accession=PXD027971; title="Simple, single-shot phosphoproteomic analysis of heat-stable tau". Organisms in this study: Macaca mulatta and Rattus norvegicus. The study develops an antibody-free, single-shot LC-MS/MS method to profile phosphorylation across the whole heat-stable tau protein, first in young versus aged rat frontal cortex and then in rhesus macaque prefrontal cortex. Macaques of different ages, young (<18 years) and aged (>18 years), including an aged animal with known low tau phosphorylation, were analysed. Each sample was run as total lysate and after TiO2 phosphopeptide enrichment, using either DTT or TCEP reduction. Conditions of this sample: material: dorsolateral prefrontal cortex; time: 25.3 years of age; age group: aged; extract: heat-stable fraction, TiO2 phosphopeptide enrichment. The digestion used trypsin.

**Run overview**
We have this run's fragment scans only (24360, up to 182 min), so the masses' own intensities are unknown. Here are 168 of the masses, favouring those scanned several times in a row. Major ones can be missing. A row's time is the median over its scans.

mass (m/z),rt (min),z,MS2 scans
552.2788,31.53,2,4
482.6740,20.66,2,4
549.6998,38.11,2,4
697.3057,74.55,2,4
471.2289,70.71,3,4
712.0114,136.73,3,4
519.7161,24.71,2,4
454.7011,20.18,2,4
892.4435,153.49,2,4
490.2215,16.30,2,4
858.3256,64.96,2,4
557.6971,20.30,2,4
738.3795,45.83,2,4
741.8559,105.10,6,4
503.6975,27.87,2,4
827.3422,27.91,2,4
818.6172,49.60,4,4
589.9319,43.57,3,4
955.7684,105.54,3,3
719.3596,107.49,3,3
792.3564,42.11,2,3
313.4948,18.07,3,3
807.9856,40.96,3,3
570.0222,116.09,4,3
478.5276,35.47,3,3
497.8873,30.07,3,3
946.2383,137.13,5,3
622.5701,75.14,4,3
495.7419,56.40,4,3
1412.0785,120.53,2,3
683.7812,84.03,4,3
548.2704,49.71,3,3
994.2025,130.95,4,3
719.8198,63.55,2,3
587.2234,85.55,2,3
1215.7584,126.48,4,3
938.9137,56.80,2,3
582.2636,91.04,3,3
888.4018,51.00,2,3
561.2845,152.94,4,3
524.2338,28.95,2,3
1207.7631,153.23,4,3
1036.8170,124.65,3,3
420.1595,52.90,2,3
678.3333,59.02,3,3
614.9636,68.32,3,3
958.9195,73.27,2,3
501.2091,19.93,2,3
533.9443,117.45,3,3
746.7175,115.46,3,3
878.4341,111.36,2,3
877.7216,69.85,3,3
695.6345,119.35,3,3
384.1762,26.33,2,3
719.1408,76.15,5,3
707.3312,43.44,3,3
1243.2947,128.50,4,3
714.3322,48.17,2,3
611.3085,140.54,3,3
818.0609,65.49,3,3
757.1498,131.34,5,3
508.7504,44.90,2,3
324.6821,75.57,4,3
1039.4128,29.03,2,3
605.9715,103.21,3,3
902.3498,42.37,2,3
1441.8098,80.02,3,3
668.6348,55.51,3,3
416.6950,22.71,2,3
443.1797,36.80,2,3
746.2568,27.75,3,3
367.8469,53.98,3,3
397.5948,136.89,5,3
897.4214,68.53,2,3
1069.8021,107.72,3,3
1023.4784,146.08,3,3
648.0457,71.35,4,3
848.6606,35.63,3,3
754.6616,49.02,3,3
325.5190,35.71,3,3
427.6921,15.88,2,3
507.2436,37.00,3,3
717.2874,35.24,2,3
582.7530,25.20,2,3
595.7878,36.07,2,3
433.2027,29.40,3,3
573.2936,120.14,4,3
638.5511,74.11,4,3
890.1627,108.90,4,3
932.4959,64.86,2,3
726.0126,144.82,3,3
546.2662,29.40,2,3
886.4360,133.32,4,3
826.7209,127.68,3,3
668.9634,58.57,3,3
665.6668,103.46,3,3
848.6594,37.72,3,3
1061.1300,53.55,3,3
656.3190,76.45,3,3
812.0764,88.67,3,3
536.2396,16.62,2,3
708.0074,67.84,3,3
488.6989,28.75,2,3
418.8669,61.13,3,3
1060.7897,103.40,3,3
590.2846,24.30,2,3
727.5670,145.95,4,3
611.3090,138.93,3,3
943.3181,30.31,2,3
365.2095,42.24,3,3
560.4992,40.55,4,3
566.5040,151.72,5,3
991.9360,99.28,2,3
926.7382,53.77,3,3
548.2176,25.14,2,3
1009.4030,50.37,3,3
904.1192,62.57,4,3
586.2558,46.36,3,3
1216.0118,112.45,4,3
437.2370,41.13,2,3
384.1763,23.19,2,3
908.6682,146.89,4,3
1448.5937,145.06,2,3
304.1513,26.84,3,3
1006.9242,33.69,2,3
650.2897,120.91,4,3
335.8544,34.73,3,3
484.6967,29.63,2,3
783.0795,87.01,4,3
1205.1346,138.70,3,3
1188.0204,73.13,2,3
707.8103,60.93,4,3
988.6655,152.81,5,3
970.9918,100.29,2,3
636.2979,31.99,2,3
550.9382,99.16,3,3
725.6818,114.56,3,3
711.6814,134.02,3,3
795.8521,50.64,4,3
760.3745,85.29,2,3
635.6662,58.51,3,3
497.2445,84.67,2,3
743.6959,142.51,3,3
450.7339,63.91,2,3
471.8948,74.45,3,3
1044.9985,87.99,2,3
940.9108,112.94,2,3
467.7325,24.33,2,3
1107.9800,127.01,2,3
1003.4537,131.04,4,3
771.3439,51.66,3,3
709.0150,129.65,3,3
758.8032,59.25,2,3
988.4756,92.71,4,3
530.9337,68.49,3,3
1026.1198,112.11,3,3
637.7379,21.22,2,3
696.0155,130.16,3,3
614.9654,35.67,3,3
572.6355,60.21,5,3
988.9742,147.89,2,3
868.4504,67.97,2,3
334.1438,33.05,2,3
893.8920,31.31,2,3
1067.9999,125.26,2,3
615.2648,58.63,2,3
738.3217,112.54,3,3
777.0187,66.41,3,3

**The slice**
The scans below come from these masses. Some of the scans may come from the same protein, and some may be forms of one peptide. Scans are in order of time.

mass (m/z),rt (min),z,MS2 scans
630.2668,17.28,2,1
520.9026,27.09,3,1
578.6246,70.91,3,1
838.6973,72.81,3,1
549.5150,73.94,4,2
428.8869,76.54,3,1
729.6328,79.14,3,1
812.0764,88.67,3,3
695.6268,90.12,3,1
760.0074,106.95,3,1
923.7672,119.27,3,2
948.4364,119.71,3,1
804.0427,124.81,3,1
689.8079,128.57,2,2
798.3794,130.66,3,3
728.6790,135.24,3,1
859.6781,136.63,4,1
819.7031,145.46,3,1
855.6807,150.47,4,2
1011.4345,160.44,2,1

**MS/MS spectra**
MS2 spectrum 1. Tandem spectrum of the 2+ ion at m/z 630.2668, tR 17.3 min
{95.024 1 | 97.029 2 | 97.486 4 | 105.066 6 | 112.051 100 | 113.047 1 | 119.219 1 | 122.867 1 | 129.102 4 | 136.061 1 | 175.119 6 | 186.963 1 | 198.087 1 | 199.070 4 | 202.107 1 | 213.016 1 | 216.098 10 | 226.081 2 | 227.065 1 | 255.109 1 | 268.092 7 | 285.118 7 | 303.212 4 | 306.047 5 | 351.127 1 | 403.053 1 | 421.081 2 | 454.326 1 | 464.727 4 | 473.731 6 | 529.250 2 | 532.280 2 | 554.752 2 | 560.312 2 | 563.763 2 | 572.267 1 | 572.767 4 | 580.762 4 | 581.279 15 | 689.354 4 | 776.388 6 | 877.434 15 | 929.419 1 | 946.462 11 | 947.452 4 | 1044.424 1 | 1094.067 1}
Candidate: SQS(ph)TSEQEKR [99%]
Source protein: BCR activator of RhoGEF and GTPase (BCR, F6Y8F5)
Fragment ions: 175.119: y1 +R | 303.212: y2 +K | 560.312: y4 +QE | 689.354: y5 +E | 776.388: y6 +S | 877.434: y7 +T | 1044.424: y8 +S(ph) | 216.098: b2 +SQ | 946.462: y8-98 | 473.731: y8-98^2+ | 198.087: b2-18 | 199.070: b2-17 | 285.118: b3-98 | 581.279: prec-98^2+

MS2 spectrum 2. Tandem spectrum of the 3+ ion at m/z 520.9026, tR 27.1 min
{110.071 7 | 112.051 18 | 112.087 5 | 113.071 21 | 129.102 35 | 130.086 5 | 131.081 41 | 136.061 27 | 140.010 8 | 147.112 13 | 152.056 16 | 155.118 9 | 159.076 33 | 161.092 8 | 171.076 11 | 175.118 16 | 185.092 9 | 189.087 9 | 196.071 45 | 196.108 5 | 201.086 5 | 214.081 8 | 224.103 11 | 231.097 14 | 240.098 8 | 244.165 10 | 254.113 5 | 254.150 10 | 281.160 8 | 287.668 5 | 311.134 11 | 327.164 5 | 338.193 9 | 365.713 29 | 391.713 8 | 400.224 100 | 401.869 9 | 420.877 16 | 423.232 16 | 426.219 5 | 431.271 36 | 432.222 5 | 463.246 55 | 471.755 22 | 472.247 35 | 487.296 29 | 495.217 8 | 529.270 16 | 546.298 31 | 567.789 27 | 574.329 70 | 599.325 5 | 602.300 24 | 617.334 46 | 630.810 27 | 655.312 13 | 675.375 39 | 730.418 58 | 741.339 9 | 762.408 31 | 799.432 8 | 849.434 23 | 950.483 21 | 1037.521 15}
Candidate: ASTS(ph)PSTSSTSSRPK [98%]
Source protein: Phosphatase and actin regulator (PHACTR2, F7GEF0)
Fragment ions: 147.112: y1 +K | 244.165: y2 +P | 487.296: y4 +SR | 574.329: y5 +S | 287.668: y5^2+ | 675.375: y6 +T | 338.193: y6^2+ | 762.408: y7 +S | 849.434: y8 +S | 950.483: y9 +T | 1037.521: y10 +S | 567.789: y11^2+ +P | 159.076: b2 +AS | 129.102: y1-18 | 130.086: y1-17 | 602.300: y12-98^2+ | 131.081: a2 | 432.222: TSSR internal | 112.087: imm. R-17

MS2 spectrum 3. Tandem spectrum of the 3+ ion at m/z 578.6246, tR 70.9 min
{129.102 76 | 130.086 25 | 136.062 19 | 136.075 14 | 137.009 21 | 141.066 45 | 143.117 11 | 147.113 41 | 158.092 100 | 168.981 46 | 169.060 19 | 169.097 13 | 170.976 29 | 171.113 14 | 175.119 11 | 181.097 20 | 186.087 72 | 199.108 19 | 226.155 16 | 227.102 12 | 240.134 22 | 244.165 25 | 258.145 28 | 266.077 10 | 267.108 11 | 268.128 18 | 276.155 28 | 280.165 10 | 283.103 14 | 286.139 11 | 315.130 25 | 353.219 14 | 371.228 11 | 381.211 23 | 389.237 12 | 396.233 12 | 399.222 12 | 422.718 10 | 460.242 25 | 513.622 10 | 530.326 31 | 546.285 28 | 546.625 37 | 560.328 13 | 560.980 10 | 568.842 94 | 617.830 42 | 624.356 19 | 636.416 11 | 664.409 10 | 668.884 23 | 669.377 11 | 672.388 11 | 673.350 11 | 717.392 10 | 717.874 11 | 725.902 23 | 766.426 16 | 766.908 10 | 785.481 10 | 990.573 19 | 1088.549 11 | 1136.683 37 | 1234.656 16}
Candidate: NANAEPAVQRT(ph)LLEK [90%]
Source protein: CD99 antigen (EGK_20226, G7NS08)
Fragment ions: 147.113: y1 +K | 276.155: y2 +E | 389.237: y3 +L | 1234.656: y10 | 617.830: y10^2+ | 717.874: y12^2+ +AE | 186.087: b2 +NA | 129.102: y1-18 | 130.086: y1-17 | 258.145: y2-18 | 371.228: y3-18 | 1136.683: y10-98 | 568.842: y10-98^2+ | 673.350: y11-18^2+ | 668.884: y12-98^2+ | 725.902: y13-98^2+ | 169.060: b2-17 | 283.103: b3-17 | 158.092: a2 | 143.117: AV-28 internal | 169.097: PA internal | 171.113: AV internal | 199.108: EP-28 internal | 227.102: EP internal | 315.130: NAE internal

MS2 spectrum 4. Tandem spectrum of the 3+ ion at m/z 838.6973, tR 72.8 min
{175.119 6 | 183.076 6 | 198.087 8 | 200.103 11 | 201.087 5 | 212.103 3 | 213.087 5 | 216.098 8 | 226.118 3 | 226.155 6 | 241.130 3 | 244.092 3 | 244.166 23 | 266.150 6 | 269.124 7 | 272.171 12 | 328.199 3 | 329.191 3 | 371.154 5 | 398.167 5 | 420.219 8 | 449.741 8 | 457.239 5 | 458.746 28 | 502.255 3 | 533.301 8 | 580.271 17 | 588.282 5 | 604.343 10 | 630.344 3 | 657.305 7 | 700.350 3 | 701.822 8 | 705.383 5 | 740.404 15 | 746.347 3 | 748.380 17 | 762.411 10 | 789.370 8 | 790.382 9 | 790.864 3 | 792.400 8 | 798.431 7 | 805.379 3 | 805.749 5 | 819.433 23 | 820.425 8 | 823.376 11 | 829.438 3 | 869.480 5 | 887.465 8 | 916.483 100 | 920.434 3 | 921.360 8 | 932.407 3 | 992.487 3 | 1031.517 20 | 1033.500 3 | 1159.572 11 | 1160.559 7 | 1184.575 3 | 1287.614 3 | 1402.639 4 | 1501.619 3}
Candidate: AQKEMS(ph)PS(ph)PPAAQDPGGTALSSAR [99%]
Source protein: Centrosomal protein 170B (CEP170B, A0A5F8ASP4)
Fragment ions: 175.119: y1 +R | 420.219: y4 +SSA | 533.301: y5 +L | 604.343: y6 +A | 705.383: y7 +T | 762.411: y8 +G | 819.433: y9 +G | 916.483: y10 +P | 458.746: y10^2+ | 1031.517: y11 +D | 1159.572: y12 +Q | 748.380: y16^2+ | 200.103: b2 +AQ | 328.199: b3 +K | 457.239: b4 +E | 588.282: b5 +M | 449.741: y10-18^2+ | 183.076: b2-17 | 657.305: b6-98 | 921.360: b8-98 | 198.087: GGT-18 internal | 212.103: PGG internal | 213.087: DP internal | 216.098: GGT internal | 244.092: QD internal | 266.150: PPA internal | 398.167: QDPG internal | 580.271: PPAAQD internal

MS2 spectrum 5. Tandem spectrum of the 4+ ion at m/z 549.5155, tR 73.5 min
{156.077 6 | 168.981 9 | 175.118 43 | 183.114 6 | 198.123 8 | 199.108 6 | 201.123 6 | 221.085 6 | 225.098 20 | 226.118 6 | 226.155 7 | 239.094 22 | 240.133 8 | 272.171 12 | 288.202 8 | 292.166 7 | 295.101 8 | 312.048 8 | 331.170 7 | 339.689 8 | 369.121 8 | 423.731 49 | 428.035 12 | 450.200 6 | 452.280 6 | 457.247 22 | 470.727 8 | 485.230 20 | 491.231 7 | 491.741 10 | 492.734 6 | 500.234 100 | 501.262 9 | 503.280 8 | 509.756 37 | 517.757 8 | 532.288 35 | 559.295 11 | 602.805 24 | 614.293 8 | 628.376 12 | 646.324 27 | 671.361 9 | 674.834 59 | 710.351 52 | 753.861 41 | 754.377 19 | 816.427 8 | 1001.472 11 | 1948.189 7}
Candidate: KKS(ph)QHSAGSSVGDASRPPYR [95%]
Source protein: BCR activator of RhoGEF and GTPase (BCR, F6Y8F5)
Fragment ions: 175.118: y1 +R | 532.288: y4 +PPY | 423.731: y7^2+ +ASR | 509.756: y9^2+ +GD | 559.295: y10^2+ +V | 602.805: y11^2+ +S | 646.324: y12^2+ +S | 674.834: y13^2+ +G | 710.351: y14^2+ +A | 753.861: y15^2+ +S | 671.361: y5-17 | 1001.472: y9-17 | 339.689: b6-98^2+ | 225.098: HS internal

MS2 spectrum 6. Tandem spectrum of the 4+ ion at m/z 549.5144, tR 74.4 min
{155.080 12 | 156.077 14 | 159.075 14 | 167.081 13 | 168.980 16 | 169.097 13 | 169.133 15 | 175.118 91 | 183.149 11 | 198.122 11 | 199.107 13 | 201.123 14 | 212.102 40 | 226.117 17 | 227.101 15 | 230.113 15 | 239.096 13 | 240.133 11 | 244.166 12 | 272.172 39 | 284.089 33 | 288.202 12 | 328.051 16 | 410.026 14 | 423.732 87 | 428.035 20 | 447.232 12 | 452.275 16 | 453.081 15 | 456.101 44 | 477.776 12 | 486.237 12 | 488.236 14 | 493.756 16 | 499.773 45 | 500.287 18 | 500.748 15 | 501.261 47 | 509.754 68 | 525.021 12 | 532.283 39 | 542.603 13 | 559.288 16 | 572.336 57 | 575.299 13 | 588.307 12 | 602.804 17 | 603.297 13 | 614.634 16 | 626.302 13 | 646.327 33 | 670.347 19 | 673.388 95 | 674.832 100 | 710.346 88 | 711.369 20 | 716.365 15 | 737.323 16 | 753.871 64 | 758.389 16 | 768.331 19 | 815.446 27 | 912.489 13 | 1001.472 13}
Same precursor as scan 5. Recurring here: scan 5's y7^2+, y9^2+, y10^2+, y11^2+, y12^2+, y13^2+, y14^2+ and y15^2+.
Candidate: KKS(ph)QHSAGSSVGDASRPPYR [95%]
Source protein: BCR activator of RhoGEF and GTPase (BCR, F6Y8F5)
Fragment ions: 175.118: y1 +R | 532.283: y4 +PPY | 423.732: y7^2+ +ASR | 509.754: y9^2+ +GD | 559.288: y10^2+ +V | 602.804: y11^2+ +S | 646.327: y12^2+ +S | 674.832: y13^2+ +G | 710.346: y14^2+ +A | 753.871: y15^2+ +S | 758.389: y6-17 | 1001.472: y9-17 | 500.748: y9-18^2+ | 447.232: b9-98^2+ | 626.302: b13-98^2+ | 525.021: prec-98^4+ | 159.075: SA internal

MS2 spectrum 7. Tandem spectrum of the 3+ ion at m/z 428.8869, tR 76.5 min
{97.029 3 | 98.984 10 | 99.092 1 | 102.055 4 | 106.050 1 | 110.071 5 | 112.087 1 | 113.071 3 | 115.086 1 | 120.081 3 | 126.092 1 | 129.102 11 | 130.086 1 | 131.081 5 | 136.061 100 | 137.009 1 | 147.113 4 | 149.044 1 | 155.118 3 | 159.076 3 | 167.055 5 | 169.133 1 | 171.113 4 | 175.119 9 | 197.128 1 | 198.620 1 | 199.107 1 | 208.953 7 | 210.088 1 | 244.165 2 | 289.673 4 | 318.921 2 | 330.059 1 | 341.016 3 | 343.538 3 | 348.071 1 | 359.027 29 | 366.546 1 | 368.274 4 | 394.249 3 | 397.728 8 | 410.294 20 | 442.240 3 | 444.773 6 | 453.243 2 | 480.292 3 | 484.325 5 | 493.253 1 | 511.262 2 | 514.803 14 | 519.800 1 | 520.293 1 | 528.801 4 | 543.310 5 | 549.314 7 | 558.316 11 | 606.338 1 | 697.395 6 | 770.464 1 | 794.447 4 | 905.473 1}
Candidate: ASS(ph)ATFRPVIR [99%]
Source protein: Centrosomal protein 170B (CEP170B, A0A5F8ASP4)
Fragment ions: 175.119: y1 +R | 484.325: y4 +PVI | 394.249: y6^2+ +FR | 444.773: y7^2+ +T | 480.292: y8^2+ +A | 159.076: b2 +AS | 770.464: y6-17 | 514.803: y9-98^2+ | 558.316: y10-98^2+ | 131.081: a2 | 112.087: imm. R-17 | 120.081: imm. F

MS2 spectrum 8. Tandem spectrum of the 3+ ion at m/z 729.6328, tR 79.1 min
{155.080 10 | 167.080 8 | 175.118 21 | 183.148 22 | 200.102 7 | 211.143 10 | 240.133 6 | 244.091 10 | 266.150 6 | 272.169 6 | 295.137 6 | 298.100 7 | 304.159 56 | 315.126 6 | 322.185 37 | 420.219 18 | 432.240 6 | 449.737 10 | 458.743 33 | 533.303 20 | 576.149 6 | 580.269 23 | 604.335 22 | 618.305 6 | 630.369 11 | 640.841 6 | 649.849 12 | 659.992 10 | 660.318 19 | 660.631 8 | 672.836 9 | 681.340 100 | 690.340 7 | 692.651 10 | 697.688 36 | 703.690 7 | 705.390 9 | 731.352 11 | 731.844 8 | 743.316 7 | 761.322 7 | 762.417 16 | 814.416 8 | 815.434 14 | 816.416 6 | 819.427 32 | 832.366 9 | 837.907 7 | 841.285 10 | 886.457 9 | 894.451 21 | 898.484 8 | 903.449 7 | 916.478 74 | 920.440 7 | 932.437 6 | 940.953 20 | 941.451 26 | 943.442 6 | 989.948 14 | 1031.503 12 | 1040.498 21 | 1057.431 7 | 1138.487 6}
Compared with scan 4, this peptide measures about 327.19 Da lighter. Recurring here: that scan's y5, y6, y7, y8, y9, y10, y10^2+ and y11.
Candidate: EMS(ph)PS(ph)PPAAQDPGGTALSSAR [90%]
Source protein: Centrosomal protein 170B (CEP170B, A0A5F8ASP4)
Fragment ions: 175.118: y1 +R | 420.219: y4 +SSA | 533.303: y5 +L | 604.335: y6 +A | 705.390: y7 +T | 762.417: y8 +G | 819.427: y9 +G | 916.478: y10 +P | 458.743: y10^2+ | 1031.503: y11 +D | 449.737: y10-18^2+ | 240.133: PAA internal | 266.150: PPA internal | 315.126: AQD internal | 580.269: PPAAQD internal

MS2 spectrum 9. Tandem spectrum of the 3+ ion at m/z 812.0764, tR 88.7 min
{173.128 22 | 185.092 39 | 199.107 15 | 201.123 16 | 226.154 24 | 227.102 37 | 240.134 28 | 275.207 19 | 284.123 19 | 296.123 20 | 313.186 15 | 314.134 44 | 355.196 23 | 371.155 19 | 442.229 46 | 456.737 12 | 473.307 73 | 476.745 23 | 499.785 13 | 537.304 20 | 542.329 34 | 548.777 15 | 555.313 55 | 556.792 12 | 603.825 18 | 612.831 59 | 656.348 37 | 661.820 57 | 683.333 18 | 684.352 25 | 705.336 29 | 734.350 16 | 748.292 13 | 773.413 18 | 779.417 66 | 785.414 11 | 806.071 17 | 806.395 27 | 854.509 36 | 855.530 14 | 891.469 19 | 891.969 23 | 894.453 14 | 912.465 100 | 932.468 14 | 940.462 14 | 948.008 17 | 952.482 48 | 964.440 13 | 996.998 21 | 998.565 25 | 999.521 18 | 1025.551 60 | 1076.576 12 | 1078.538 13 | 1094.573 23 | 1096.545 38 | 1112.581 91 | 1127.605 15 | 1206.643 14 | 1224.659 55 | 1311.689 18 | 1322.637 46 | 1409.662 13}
Candidate: no reliable match

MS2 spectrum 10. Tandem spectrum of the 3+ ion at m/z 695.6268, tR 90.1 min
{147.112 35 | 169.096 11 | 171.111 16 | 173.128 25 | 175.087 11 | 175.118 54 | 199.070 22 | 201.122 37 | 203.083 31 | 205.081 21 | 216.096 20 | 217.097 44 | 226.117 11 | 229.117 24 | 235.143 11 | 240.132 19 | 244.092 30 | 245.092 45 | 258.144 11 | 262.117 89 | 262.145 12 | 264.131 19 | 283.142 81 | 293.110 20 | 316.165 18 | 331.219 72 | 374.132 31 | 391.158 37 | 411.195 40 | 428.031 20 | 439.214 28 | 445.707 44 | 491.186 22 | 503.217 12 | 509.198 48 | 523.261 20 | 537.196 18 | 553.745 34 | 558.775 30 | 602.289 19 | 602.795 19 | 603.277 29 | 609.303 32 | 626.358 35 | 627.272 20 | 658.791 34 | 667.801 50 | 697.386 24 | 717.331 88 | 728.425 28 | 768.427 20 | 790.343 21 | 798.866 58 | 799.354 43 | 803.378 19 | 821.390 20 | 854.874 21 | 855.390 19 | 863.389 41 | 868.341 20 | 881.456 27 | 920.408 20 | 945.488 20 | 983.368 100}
Candidate: FNEYVEVTDS(ph)PDYDRR [99%]
Source protein: Phosphatase and actin regulator (PHACTR2, F7GEF0)
Fragment ions: 175.118: y1 +R | 331.219: y2 +R | 609.303: y4 +YD | 821.390: y6 +PD | 411.195: y6^2+ | 262.117: b2 +FN | 391.158: b3 +E | 803.378: y6-18 | 445.707: y7-98^2+ | 503.217: y8-98^2+ | 553.745: y9-98^2+ | 603.277: y10-98^2+ | 667.801: y11-98^2+ | 717.331: y12-98^2+ | 798.866: y13-98^2+ | 920.408: y15-98^2+ | 245.092: b2-17 | 374.132: b3-17 | 537.196: b4-17 | 863.389: b7-18 | 173.128: VT-28 internal | 201.122: VT internal | 216.096: NE-28 internal | 229.117: VE internal | 244.092: NE internal | 293.110: EY internal

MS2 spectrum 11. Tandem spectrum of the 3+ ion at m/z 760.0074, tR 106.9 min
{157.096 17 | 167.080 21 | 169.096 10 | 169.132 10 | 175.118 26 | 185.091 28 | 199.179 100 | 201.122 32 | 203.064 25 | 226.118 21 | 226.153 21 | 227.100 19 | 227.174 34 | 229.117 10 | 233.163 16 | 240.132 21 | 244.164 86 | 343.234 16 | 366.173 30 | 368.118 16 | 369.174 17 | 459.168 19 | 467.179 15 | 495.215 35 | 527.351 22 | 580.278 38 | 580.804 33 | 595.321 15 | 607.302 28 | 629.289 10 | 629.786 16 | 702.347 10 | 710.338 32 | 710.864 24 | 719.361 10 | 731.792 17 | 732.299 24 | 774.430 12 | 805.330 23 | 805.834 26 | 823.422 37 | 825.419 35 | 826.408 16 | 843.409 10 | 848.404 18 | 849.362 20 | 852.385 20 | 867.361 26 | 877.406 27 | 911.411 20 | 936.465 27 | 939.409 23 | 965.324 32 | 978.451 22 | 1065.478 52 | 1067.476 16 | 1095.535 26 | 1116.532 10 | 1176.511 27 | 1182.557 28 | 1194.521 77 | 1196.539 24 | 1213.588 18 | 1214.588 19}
Candidate: DLHES(ph)SFSLSGSQIDDHVPK [30%]; else DLHESSFS(ph)LSGSQIDDHVPK [30%]; else DLHESS(ph)FSLSGSQIDDHVPK [30%]
Source protein: Dihydropyrimidinase-related protein 5 (Dpysl5, Q9JHU0, Rattus norvegicus)
Fragment ions for the leading candidate: 244.164: y2 +PK | 343.234: y3 +V | 595.321: y5 +DH | 710.338: y6 +D | 823.422: y7 +I | 1095.535: y10 +GSQ | 1182.557: y11 +S | 229.117: b2 +DL | 366.173: b3 +H | 495.215: b4 +E | 226.153: y2-18 | 843.409: y16-98^2+ | 965.324: b8-18 | 201.122: a2 | 368.118: DDH internal

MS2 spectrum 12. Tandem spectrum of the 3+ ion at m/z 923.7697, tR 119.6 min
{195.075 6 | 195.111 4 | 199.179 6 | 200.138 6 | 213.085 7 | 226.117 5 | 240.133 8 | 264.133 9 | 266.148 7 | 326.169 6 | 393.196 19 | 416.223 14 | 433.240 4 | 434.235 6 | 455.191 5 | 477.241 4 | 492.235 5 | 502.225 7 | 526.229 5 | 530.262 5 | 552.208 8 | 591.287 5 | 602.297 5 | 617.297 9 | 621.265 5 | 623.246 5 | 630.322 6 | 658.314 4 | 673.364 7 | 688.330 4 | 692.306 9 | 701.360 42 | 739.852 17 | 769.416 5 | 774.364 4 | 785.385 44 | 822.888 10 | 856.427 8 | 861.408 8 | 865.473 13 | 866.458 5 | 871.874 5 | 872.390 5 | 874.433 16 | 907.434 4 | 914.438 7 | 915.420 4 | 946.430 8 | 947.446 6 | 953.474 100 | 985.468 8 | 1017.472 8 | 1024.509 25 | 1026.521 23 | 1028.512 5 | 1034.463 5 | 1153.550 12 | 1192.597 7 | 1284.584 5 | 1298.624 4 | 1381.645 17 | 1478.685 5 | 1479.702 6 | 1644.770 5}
Candidate: AKAAEMVPDLPS(ph)PPMEAPAPASNPSGR isolated at M+1 [99%]
Source protein: TOM1-like protein 2 isoform 3 (TOM1L2, I0FPF0)
Fragment ions: 416.223: y4 | 530.262: y5 +N | 617.297: y6 +S | 688.330: y7 +A | 785.385: y8 +P | 393.196: y8^2+ | 856.427: y9 +A | 953.474: y10 +P | 477.241: y10^2+ | 1024.509: y11 +A | 1153.550: y12 +E | 1284.584: y13 +M | 1381.645: y14 +P | 1478.685: y15 +P | 739.852: y15^2+ | 871.874: y17^2+ +PS(ph) | 1034.463: y20^2+ +PDL | 200.138: b2 +AK | 602.297: b6 | 701.360: b7 +V | 1026.521: b10 +PDL | 774.364: y16-98^2+ | 1644.770: y17-98 | 822.888: y17-98^2+ | 985.468: y20-98^2+ | 1192.597: b12-98 | 673.364: a7 | 195.111: PP internal | 213.085: PD internal | 240.133: APA internal | 266.148: PAP internal | 326.169: PDL internal | 455.191: PPME internal | 526.229: PPMEA internal

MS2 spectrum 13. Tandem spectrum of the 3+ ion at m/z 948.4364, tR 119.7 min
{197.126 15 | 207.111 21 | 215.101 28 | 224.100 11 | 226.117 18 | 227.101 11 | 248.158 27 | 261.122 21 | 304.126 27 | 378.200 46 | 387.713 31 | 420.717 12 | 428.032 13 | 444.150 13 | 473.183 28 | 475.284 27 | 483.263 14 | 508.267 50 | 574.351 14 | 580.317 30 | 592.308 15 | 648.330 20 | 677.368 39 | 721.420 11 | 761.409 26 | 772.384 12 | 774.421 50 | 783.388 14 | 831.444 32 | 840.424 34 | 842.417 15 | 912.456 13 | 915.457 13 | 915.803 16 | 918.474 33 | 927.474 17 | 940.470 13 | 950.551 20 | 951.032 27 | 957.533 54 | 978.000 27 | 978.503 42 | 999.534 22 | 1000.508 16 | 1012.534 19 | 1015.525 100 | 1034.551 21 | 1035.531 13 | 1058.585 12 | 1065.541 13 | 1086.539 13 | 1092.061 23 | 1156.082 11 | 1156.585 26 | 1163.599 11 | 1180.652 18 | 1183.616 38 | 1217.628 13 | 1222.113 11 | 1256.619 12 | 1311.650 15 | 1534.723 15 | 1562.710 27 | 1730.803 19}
Candidate: S(ph)FSMQDLTTIRGDGAPAPSGPPPPGPGR [50%]; else SFS(ph)MQDLTTIRGDGAPAPSGPPPPGPGR [40%]
Source protein: Receptor expression-enhancing protein (REEP1, A0A5F8AQ06)
Fragment ions for the leading candidate: 483.263: y5 | 580.317: y6 +P | 677.368: y7 +P | 774.421: y8 +P | 387.713: y8^2+ | 831.444: y9 +G | 918.474: y10 +S | 1015.525: y11 +P | 508.267: y11^2+ | 1183.616: y13 +PA | 592.308: y13^2+ | 927.474: y20^2+ | 978.000: y21^2+ +T | 1034.551: y22^2+ +L | 1092.061: y23^2+ +D | 1156.082: y24^2+ +Q | 1256.619: y26-17^2+ | 304.126: b3-98 | 1562.710: b15-98 | 1730.803: b17-98 | 226.117: GAP internal | 978.503: y21^2+ 13C | 1156.585: y24^2+ 13C

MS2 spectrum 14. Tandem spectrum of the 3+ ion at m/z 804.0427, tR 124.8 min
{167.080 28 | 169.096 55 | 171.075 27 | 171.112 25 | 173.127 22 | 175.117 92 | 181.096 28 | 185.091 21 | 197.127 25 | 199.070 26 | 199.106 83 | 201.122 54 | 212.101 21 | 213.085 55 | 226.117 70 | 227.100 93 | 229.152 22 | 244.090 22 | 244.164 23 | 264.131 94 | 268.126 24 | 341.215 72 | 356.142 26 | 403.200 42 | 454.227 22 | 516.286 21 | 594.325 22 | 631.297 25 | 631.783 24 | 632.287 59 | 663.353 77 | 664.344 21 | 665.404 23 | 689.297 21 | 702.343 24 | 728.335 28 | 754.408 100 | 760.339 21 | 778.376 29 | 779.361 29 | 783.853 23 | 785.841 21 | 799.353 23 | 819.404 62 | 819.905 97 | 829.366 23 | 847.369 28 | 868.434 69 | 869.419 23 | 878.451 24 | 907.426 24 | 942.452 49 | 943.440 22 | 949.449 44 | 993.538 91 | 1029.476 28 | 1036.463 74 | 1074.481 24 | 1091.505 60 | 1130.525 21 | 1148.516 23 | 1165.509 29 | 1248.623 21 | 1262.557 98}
Candidate: M(ox)YGAHLASISTPEEQ(deam)DFINNR [95%]
Source protein: Brevican core protein (BCAN, A0A5F7ZET1)
Fragment ions: 175.117: y1 +R | 403.200: y3 +NN | 516.286: y4 +I | 663.353: y5 +F | 778.376: y6 +D | 907.426: y7 +Q(deam) | 1036.463: y8 +E | 1165.509: y9 +E | 1262.557: y10 +P | 631.783: y10^2+ | 689.297: b6 | 760.339: b7 +A | 847.369: b8 +S | 1148.516: b11 +IST | 829.366: b8-18 | 942.452: b9-18 | 1029.476: b10-18 | 1130.525: b11-18 | 356.142: PEE internal

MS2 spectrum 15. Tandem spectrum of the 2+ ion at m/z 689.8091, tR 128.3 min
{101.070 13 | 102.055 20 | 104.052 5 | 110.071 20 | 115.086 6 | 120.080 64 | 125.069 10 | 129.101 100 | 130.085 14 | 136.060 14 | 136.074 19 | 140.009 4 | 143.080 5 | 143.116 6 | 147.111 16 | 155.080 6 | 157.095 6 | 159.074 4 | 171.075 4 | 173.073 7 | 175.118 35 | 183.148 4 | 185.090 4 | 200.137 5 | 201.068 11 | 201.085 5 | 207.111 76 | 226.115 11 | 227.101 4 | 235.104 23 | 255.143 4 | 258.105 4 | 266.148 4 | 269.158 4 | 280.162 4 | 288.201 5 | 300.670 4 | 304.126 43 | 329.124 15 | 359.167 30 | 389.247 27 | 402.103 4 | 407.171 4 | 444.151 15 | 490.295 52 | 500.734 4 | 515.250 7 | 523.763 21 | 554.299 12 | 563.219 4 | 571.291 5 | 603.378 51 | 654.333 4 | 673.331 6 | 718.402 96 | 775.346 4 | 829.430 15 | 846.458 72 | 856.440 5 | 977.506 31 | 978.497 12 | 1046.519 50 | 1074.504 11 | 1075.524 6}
Candidate: SFS(ph)MQDLTTIR [99%]
Source protein: Receptor expression-enhancing protein (REEP1, A0A5F8AQ06)
Fragment ions: 175.118: y1 +R | 288.201: y2 +I | 389.247: y3 +T | 490.295: y4 +T | 603.378: y5 +L | 718.402: y6 +D | 846.458: y7 +Q | 977.506: y8 +M | 235.104: b2 +SF | 402.103: b3 +S(ph) | 829.430: y7-17 | 1046.519: y9-98 | 523.763: y9-98^2+ | 304.126: b3-98 | 563.219: b5-98 | 207.111: a2 | 101.070: imm. Q | 104.052: imm. M | 120.080: imm. F

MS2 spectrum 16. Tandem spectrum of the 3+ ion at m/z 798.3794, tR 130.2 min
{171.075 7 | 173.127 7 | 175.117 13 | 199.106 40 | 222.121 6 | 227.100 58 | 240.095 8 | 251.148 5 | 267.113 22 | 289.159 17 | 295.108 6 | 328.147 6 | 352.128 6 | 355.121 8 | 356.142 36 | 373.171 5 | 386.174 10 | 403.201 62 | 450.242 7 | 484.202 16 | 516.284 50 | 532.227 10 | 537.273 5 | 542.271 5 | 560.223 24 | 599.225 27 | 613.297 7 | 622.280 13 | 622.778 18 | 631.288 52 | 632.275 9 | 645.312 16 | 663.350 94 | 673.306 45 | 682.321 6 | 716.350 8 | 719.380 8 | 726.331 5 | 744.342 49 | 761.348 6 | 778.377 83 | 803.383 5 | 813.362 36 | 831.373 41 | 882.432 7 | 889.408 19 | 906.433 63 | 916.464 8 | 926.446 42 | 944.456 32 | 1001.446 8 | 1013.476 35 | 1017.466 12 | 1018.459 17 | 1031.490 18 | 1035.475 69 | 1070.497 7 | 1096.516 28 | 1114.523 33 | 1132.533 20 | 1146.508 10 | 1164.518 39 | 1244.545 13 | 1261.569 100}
Against scan 14, this peptide measures about 16.99 Da lighter. Shared peaks include that scan's y1, y3, y4, y5 and y6.
Candidate: MYGAHLASISTPEEQDFINNR [99%]
Source protein: Brevican core protein (BCAN, A0A5F7ZET1)
Fragment ions: 175.117: y1 +R | 289.159: y2 +N | 403.201: y3 +N | 516.284: y4 +I | 663.350: y5 +F | 778.377: y6 +D | 906.433: y7 +Q | 1035.475: y8 +E | 1164.518: y9 +E | 1261.569: y10 +P | 631.288: y10^2+ | 295.108: b2 +MY | 352.128: b3 +G | 560.223: b5 +AH | 673.306: b6 +L | 744.342: b7 +A | 831.373: b8 +S | 944.456: b9 +I | 1031.490: b10 +S | 1132.533: b11 +T | 386.174: y3-17 | 761.348: y6-17 | 889.408: y7-17 | 1017.466: y8-18 | 1146.508: y9-18 | 1244.545: y10-17 | 622.280: y10-18^2+ | 622.778: y10-17^2+ | 328.147: b6-18^2+ | 726.331: b7-18 | 813.362: b8-18 | 926.446: b9-18 | 1013.476: b10-18 | 1114.523: b11-18 | 267.113: a2 | 532.227: a5 | 645.312: a6 | 716.350: a7 | 803.383: a8 | 916.464: a9 | 199.106: TP internal | 227.100: PE internal | 251.148: HL internal | 356.142: PEE internal | 484.202: PEEQ internal | 599.225: PEEQD internal

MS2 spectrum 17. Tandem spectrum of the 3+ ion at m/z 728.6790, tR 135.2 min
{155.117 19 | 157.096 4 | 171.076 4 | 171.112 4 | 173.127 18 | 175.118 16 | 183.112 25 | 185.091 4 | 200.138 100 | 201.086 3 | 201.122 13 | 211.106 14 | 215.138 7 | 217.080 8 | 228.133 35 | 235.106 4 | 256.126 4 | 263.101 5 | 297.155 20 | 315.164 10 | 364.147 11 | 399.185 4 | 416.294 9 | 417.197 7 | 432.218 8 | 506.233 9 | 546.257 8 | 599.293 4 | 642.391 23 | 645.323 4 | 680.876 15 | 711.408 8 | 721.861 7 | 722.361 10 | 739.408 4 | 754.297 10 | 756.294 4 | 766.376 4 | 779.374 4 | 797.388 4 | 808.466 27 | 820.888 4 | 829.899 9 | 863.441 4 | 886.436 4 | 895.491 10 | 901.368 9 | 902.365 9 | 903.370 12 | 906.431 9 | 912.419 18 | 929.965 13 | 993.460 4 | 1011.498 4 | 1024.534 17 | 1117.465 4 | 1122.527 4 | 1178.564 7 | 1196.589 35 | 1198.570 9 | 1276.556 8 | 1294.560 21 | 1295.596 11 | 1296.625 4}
Candidate: NLSLTDFVGDESPS(ph)PERLK [99%]
Source protein: Protein prune homolog 2 (PRUNE2, A0A1D5QMC1)
Fragment ions: 416.294: y3 +RLK | 642.391: y5 +PE | 906.431: y7 +PS(ph) | 993.460: y8 +S | 1122.527: y9 +E | 1294.560: y11 +GD | 228.133: b2 +NL | 315.164: b3 +S | 711.408: y6-98 | 808.466: y7-98 | 895.491: y8-98 | 1024.534: y9-98 | 1196.589: y11-98 | 1276.556: y11-18 | 721.861: y13-98^2+ | 779.374: y14-98^2+ | 829.899: y15-98^2+ | 886.436: y16-98^2+ | 929.965: y17-98^2+ | 211.106: b2-17 | 297.155: b3-18 | 200.138: a2 | 157.096: VG internal | 173.127: LS-28 internal | 183.112: LS-18 internal | 185.091: SP internal | 201.122: LS internal | 215.138: LT internal | 217.080: TD internal | 235.106: DF-28 internal | 263.101: DF internal | 364.147: TDF internal | 417.197: SLTD internal | 722.361: y13-98^2+ 13C

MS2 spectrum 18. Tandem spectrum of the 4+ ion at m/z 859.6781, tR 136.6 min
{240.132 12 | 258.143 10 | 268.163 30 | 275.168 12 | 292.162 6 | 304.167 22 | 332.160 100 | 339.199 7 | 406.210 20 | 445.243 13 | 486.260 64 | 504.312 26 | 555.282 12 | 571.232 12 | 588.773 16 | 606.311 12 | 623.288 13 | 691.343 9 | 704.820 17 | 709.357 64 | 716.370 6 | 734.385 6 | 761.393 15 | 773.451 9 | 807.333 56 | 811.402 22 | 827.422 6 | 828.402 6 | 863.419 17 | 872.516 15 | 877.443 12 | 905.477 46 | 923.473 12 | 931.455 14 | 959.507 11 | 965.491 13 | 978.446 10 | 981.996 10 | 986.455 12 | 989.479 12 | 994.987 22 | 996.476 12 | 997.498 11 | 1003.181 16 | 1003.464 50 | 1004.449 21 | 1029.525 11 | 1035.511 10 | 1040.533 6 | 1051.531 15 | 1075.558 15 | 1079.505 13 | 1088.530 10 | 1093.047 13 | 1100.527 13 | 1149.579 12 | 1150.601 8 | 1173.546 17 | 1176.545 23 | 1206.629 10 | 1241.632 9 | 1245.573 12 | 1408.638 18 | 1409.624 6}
Candidate: M(ox)ALLQEFASRPLGAAPQAEHQGLPVPGS(ph)PGGQK [90%]
Source protein: Centrosomal protein 170B (CEP170B, A0A5F8ASP4)
Fragment ions: 275.168: y2 +QK | 486.260: y5 +PGG | 807.333: y8 +PGS(ph) | 1003.464: y10 +PV | 1173.546: y12 +GL | 1088.530: y22^2+ | 332.160: b3 +M(ox)AL | 445.243: b4 +L | 1035.511: b30^3+ | 258.143: y2-17 | 555.282: y6-98 | 709.357: y8-98 | 905.477: y10-98 | 1075.558: y12-98 | 1079.505: y22-18^2+ | 268.163: b3-64 | 989.479: b9-18 | 304.167: a3 | 240.132: AAP internal | 339.199: PLGA internal

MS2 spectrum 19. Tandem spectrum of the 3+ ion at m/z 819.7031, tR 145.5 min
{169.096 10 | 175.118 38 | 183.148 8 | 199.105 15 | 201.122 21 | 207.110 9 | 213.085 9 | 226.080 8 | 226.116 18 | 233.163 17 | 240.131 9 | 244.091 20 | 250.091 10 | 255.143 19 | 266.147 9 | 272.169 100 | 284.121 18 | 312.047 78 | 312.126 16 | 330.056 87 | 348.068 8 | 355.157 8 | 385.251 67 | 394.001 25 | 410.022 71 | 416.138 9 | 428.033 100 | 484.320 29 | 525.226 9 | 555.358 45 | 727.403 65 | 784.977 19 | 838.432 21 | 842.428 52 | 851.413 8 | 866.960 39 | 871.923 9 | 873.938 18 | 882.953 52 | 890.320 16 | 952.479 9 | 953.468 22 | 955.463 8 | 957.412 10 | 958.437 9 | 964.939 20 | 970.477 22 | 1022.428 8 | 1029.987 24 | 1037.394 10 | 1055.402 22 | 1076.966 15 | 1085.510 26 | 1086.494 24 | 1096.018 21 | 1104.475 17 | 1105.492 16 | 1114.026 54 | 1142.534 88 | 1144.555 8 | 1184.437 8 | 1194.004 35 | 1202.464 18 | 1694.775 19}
Candidate: APGEST(ph)PTSFFIGDQDGDAVLPR [60%]; else APGES(ph)TPTSFFIGDQDGDAVLPR [25%]; else APGESTPT(ph)SFFIGDQDGDAVLPR [5%]
Source protein: Centrosomal protein 170B (CEP170B, A0A5F8ASP4)
Fragment ions for the leading candidate: 175.118: y1 +R | 272.169: y2 +P | 385.251: y3 +L | 484.320: y4 +V | 555.358: y5 +A | 727.403: y7 +GD | 842.428: y8 +D | 970.477: y9 +Q | 1085.510: y10 +D | 1142.534: y11 +G | 169.096: b2 +AP | 226.116: b3 +G | 355.157: b4 +E | 1055.402: b10 | 1202.464: b11 +F | 255.143: y2-17 | 952.479: y9-18 | 953.468: y9-17 | 1096.018: y21-98^2+ | 525.226: b6-98 | 890.320: b9-18 | 957.412: b10-98 | 1037.394: b10-18 | 199.105: PT internal | 244.091: DQ internal | 284.121: PGE internal | 416.138: GDQD internal

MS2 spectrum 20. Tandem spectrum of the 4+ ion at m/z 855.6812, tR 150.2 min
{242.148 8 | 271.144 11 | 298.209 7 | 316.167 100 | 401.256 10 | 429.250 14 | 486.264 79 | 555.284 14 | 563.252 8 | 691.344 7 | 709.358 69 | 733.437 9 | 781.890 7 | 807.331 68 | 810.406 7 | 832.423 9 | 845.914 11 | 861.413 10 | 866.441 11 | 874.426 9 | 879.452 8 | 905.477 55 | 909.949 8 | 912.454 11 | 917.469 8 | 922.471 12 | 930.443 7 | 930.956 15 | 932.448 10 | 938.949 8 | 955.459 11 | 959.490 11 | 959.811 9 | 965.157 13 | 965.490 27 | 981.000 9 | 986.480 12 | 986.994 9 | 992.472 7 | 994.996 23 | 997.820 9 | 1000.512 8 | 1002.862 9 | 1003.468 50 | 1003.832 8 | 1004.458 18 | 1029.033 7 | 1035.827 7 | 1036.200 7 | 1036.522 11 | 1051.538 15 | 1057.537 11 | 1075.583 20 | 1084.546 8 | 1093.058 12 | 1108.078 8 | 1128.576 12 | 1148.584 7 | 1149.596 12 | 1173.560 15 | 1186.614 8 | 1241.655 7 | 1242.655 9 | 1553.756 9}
Compared with scan 18, the neutral mass is about 15.99 Da lighter. The peaks in common include scan 18's y5, y8, y10 and y12. Shifted by that mass: that scan's b3 to 316.167, b4 to 429.250.
Candidate: MALLQEFASRPLGAAPQAEHQGLPVPGS(ph)PGGQK [90%]
Source protein: Centrosomal protein 170B (CEP170B, A0A5F8ASP4)
Fragment ions: 486.264: y5 | 807.331: y8 +PGS(ph) | 1003.468: y10 +PV | 1173.560: y12 +GL | 932.448: y18^2+ | 810.406: y24^3+ | 997.820: y29^3+ | 316.167: b3 +MAL | 429.250: b4 +L | 555.284: y6-98 | 709.358: y8-98 | 905.477: y10-98 | 1075.583: y12-98 | 1051.538: b20-17^2+ | 401.256: a4 | 242.148: LQ internal | 298.209: ALL internal | 563.252: PQAEH internal

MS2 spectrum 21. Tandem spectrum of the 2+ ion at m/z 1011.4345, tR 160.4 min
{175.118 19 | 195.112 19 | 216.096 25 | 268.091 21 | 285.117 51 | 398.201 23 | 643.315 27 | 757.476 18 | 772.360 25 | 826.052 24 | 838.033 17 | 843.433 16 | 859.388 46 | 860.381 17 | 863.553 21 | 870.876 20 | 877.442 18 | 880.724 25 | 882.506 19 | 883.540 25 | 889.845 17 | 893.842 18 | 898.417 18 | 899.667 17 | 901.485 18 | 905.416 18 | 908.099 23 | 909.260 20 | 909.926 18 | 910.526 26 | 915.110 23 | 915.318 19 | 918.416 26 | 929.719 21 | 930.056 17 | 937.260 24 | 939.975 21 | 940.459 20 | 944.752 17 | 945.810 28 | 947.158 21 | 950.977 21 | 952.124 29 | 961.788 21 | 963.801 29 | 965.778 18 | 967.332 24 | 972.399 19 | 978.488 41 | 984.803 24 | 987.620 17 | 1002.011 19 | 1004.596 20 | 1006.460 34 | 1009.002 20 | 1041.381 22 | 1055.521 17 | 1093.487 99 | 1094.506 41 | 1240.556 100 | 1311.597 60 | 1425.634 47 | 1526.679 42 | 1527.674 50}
Candidate: SQS(ph)LTNAFSFSESSFFR [85%]; else S(ph)QSLTNAFSFSESSFFR [15%]
Source protein: Synapsin-2 (SYN2, F6TA37)
Fragment ions for the leading candidate: 175.118: y1 +R | 643.315: y5 | 772.360: y6 +E | 859.388: y7 +S | 1006.460: y8 +F | 1093.487: y9 +S | 1240.556: y10 +F | 1311.597: y11 +A | 1425.634: y12 +N | 1526.679: y13 +T | 216.096: b2 +SQ | 285.117: b3-98 | 398.201: b4-98 | 1527.674: y13 13C

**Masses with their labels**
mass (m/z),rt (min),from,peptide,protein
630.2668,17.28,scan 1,SQS(ph)TSEQEKR,BCR
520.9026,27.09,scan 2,ASTS(ph)PSTSSTSSRPK,PHACTR2
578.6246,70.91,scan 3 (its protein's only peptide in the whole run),NANAEPAVQRT(ph)LLEK,CD99 antigen (G7NS08) (rests on one peptide)
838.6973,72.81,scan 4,AQKEMS(ph)PS(ph)PPAAQDPGGTALSSAR,CEP170B
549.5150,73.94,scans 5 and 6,KKS(ph)QHSAGSSVGDASRPPYR,BCR
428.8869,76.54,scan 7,ASS(ph)ATFRPVIR,CEP170B
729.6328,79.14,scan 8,EMS(ph)PS(ph)PPAAQDPGGTALSSAR,CEP170B
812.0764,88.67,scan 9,unassigned,-
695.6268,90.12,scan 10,FNEYVEVTDS(ph)PDYDRR,PHACTR2
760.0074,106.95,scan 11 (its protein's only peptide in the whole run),DLHES(ph)SFSLSGSQIDDHVPK (site uncertain),Dpysl5 (rests on one peptide)
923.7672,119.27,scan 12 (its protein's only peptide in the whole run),AKAAEMVPDLPS(ph)PPMEAPAPASNPSGR isolated at M+1,TOM1L2 (rests on one peptide)
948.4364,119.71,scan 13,S(ph)FSMQDLTTIRGDGAPAPSGPPPPGPGR (site uncertain),REEP1
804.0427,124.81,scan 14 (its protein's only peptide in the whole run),M(ox)YGAHLASISTPEEQ(deam)DFINNR,BCAN (rests on one peptide)
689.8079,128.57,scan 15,SFS(ph)MQDLTTIR,REEP1
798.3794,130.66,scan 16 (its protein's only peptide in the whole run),MYGAHLASISTPEEQDFINNR,BCAN (rests on one peptide)
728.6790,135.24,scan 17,NLSLTDFVGDESPS(ph)PERLK,PRUNE2
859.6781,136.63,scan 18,M(ox)ALLQEFASRPLGAAPQAEHQGLPVPGS(ph)PGGQK,CEP170B
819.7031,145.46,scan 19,APGEST(ph)PTSFFIGDQDGDAVLPR (site uncertain),CEP170B
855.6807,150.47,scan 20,MALLQEFASRPLGAAPQAEHQGLPVPGS(ph)PGGQK,CEP170B
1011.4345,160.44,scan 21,SQS(ph)LTNAFSFSESSFFR (site uncertain),SYN2

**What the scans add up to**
- Scans 1, 5 and 6: 2 peptides of BCR activator of RhoGEF and GTPase (BCR, F6Y8F5). These scans cover residues 213-232 and 299-308 of its 1271 residues.
- Scans 2 and 10: 2 peptides of Phosphatase and actin regulator (PHACTR2, F7GEF0). These scans cover residues 302-316 and 644-659 of its 702 residues.
- Scans 4, 7, 8, 18, 19 and 20: 5 peptides of Centrosomal protein 170B (CEP170B, A0A5F8ASP4). These scans cover residues 603-613, 628-660, 840-862 and 1033-1056 of its 1641 residues.
- Scans 13 and 15: 2 peptides of Receptor expression-enhancing protein (REEP1, A0A5F8AQ06). These scans cover residues 200-227 of its 379 residues.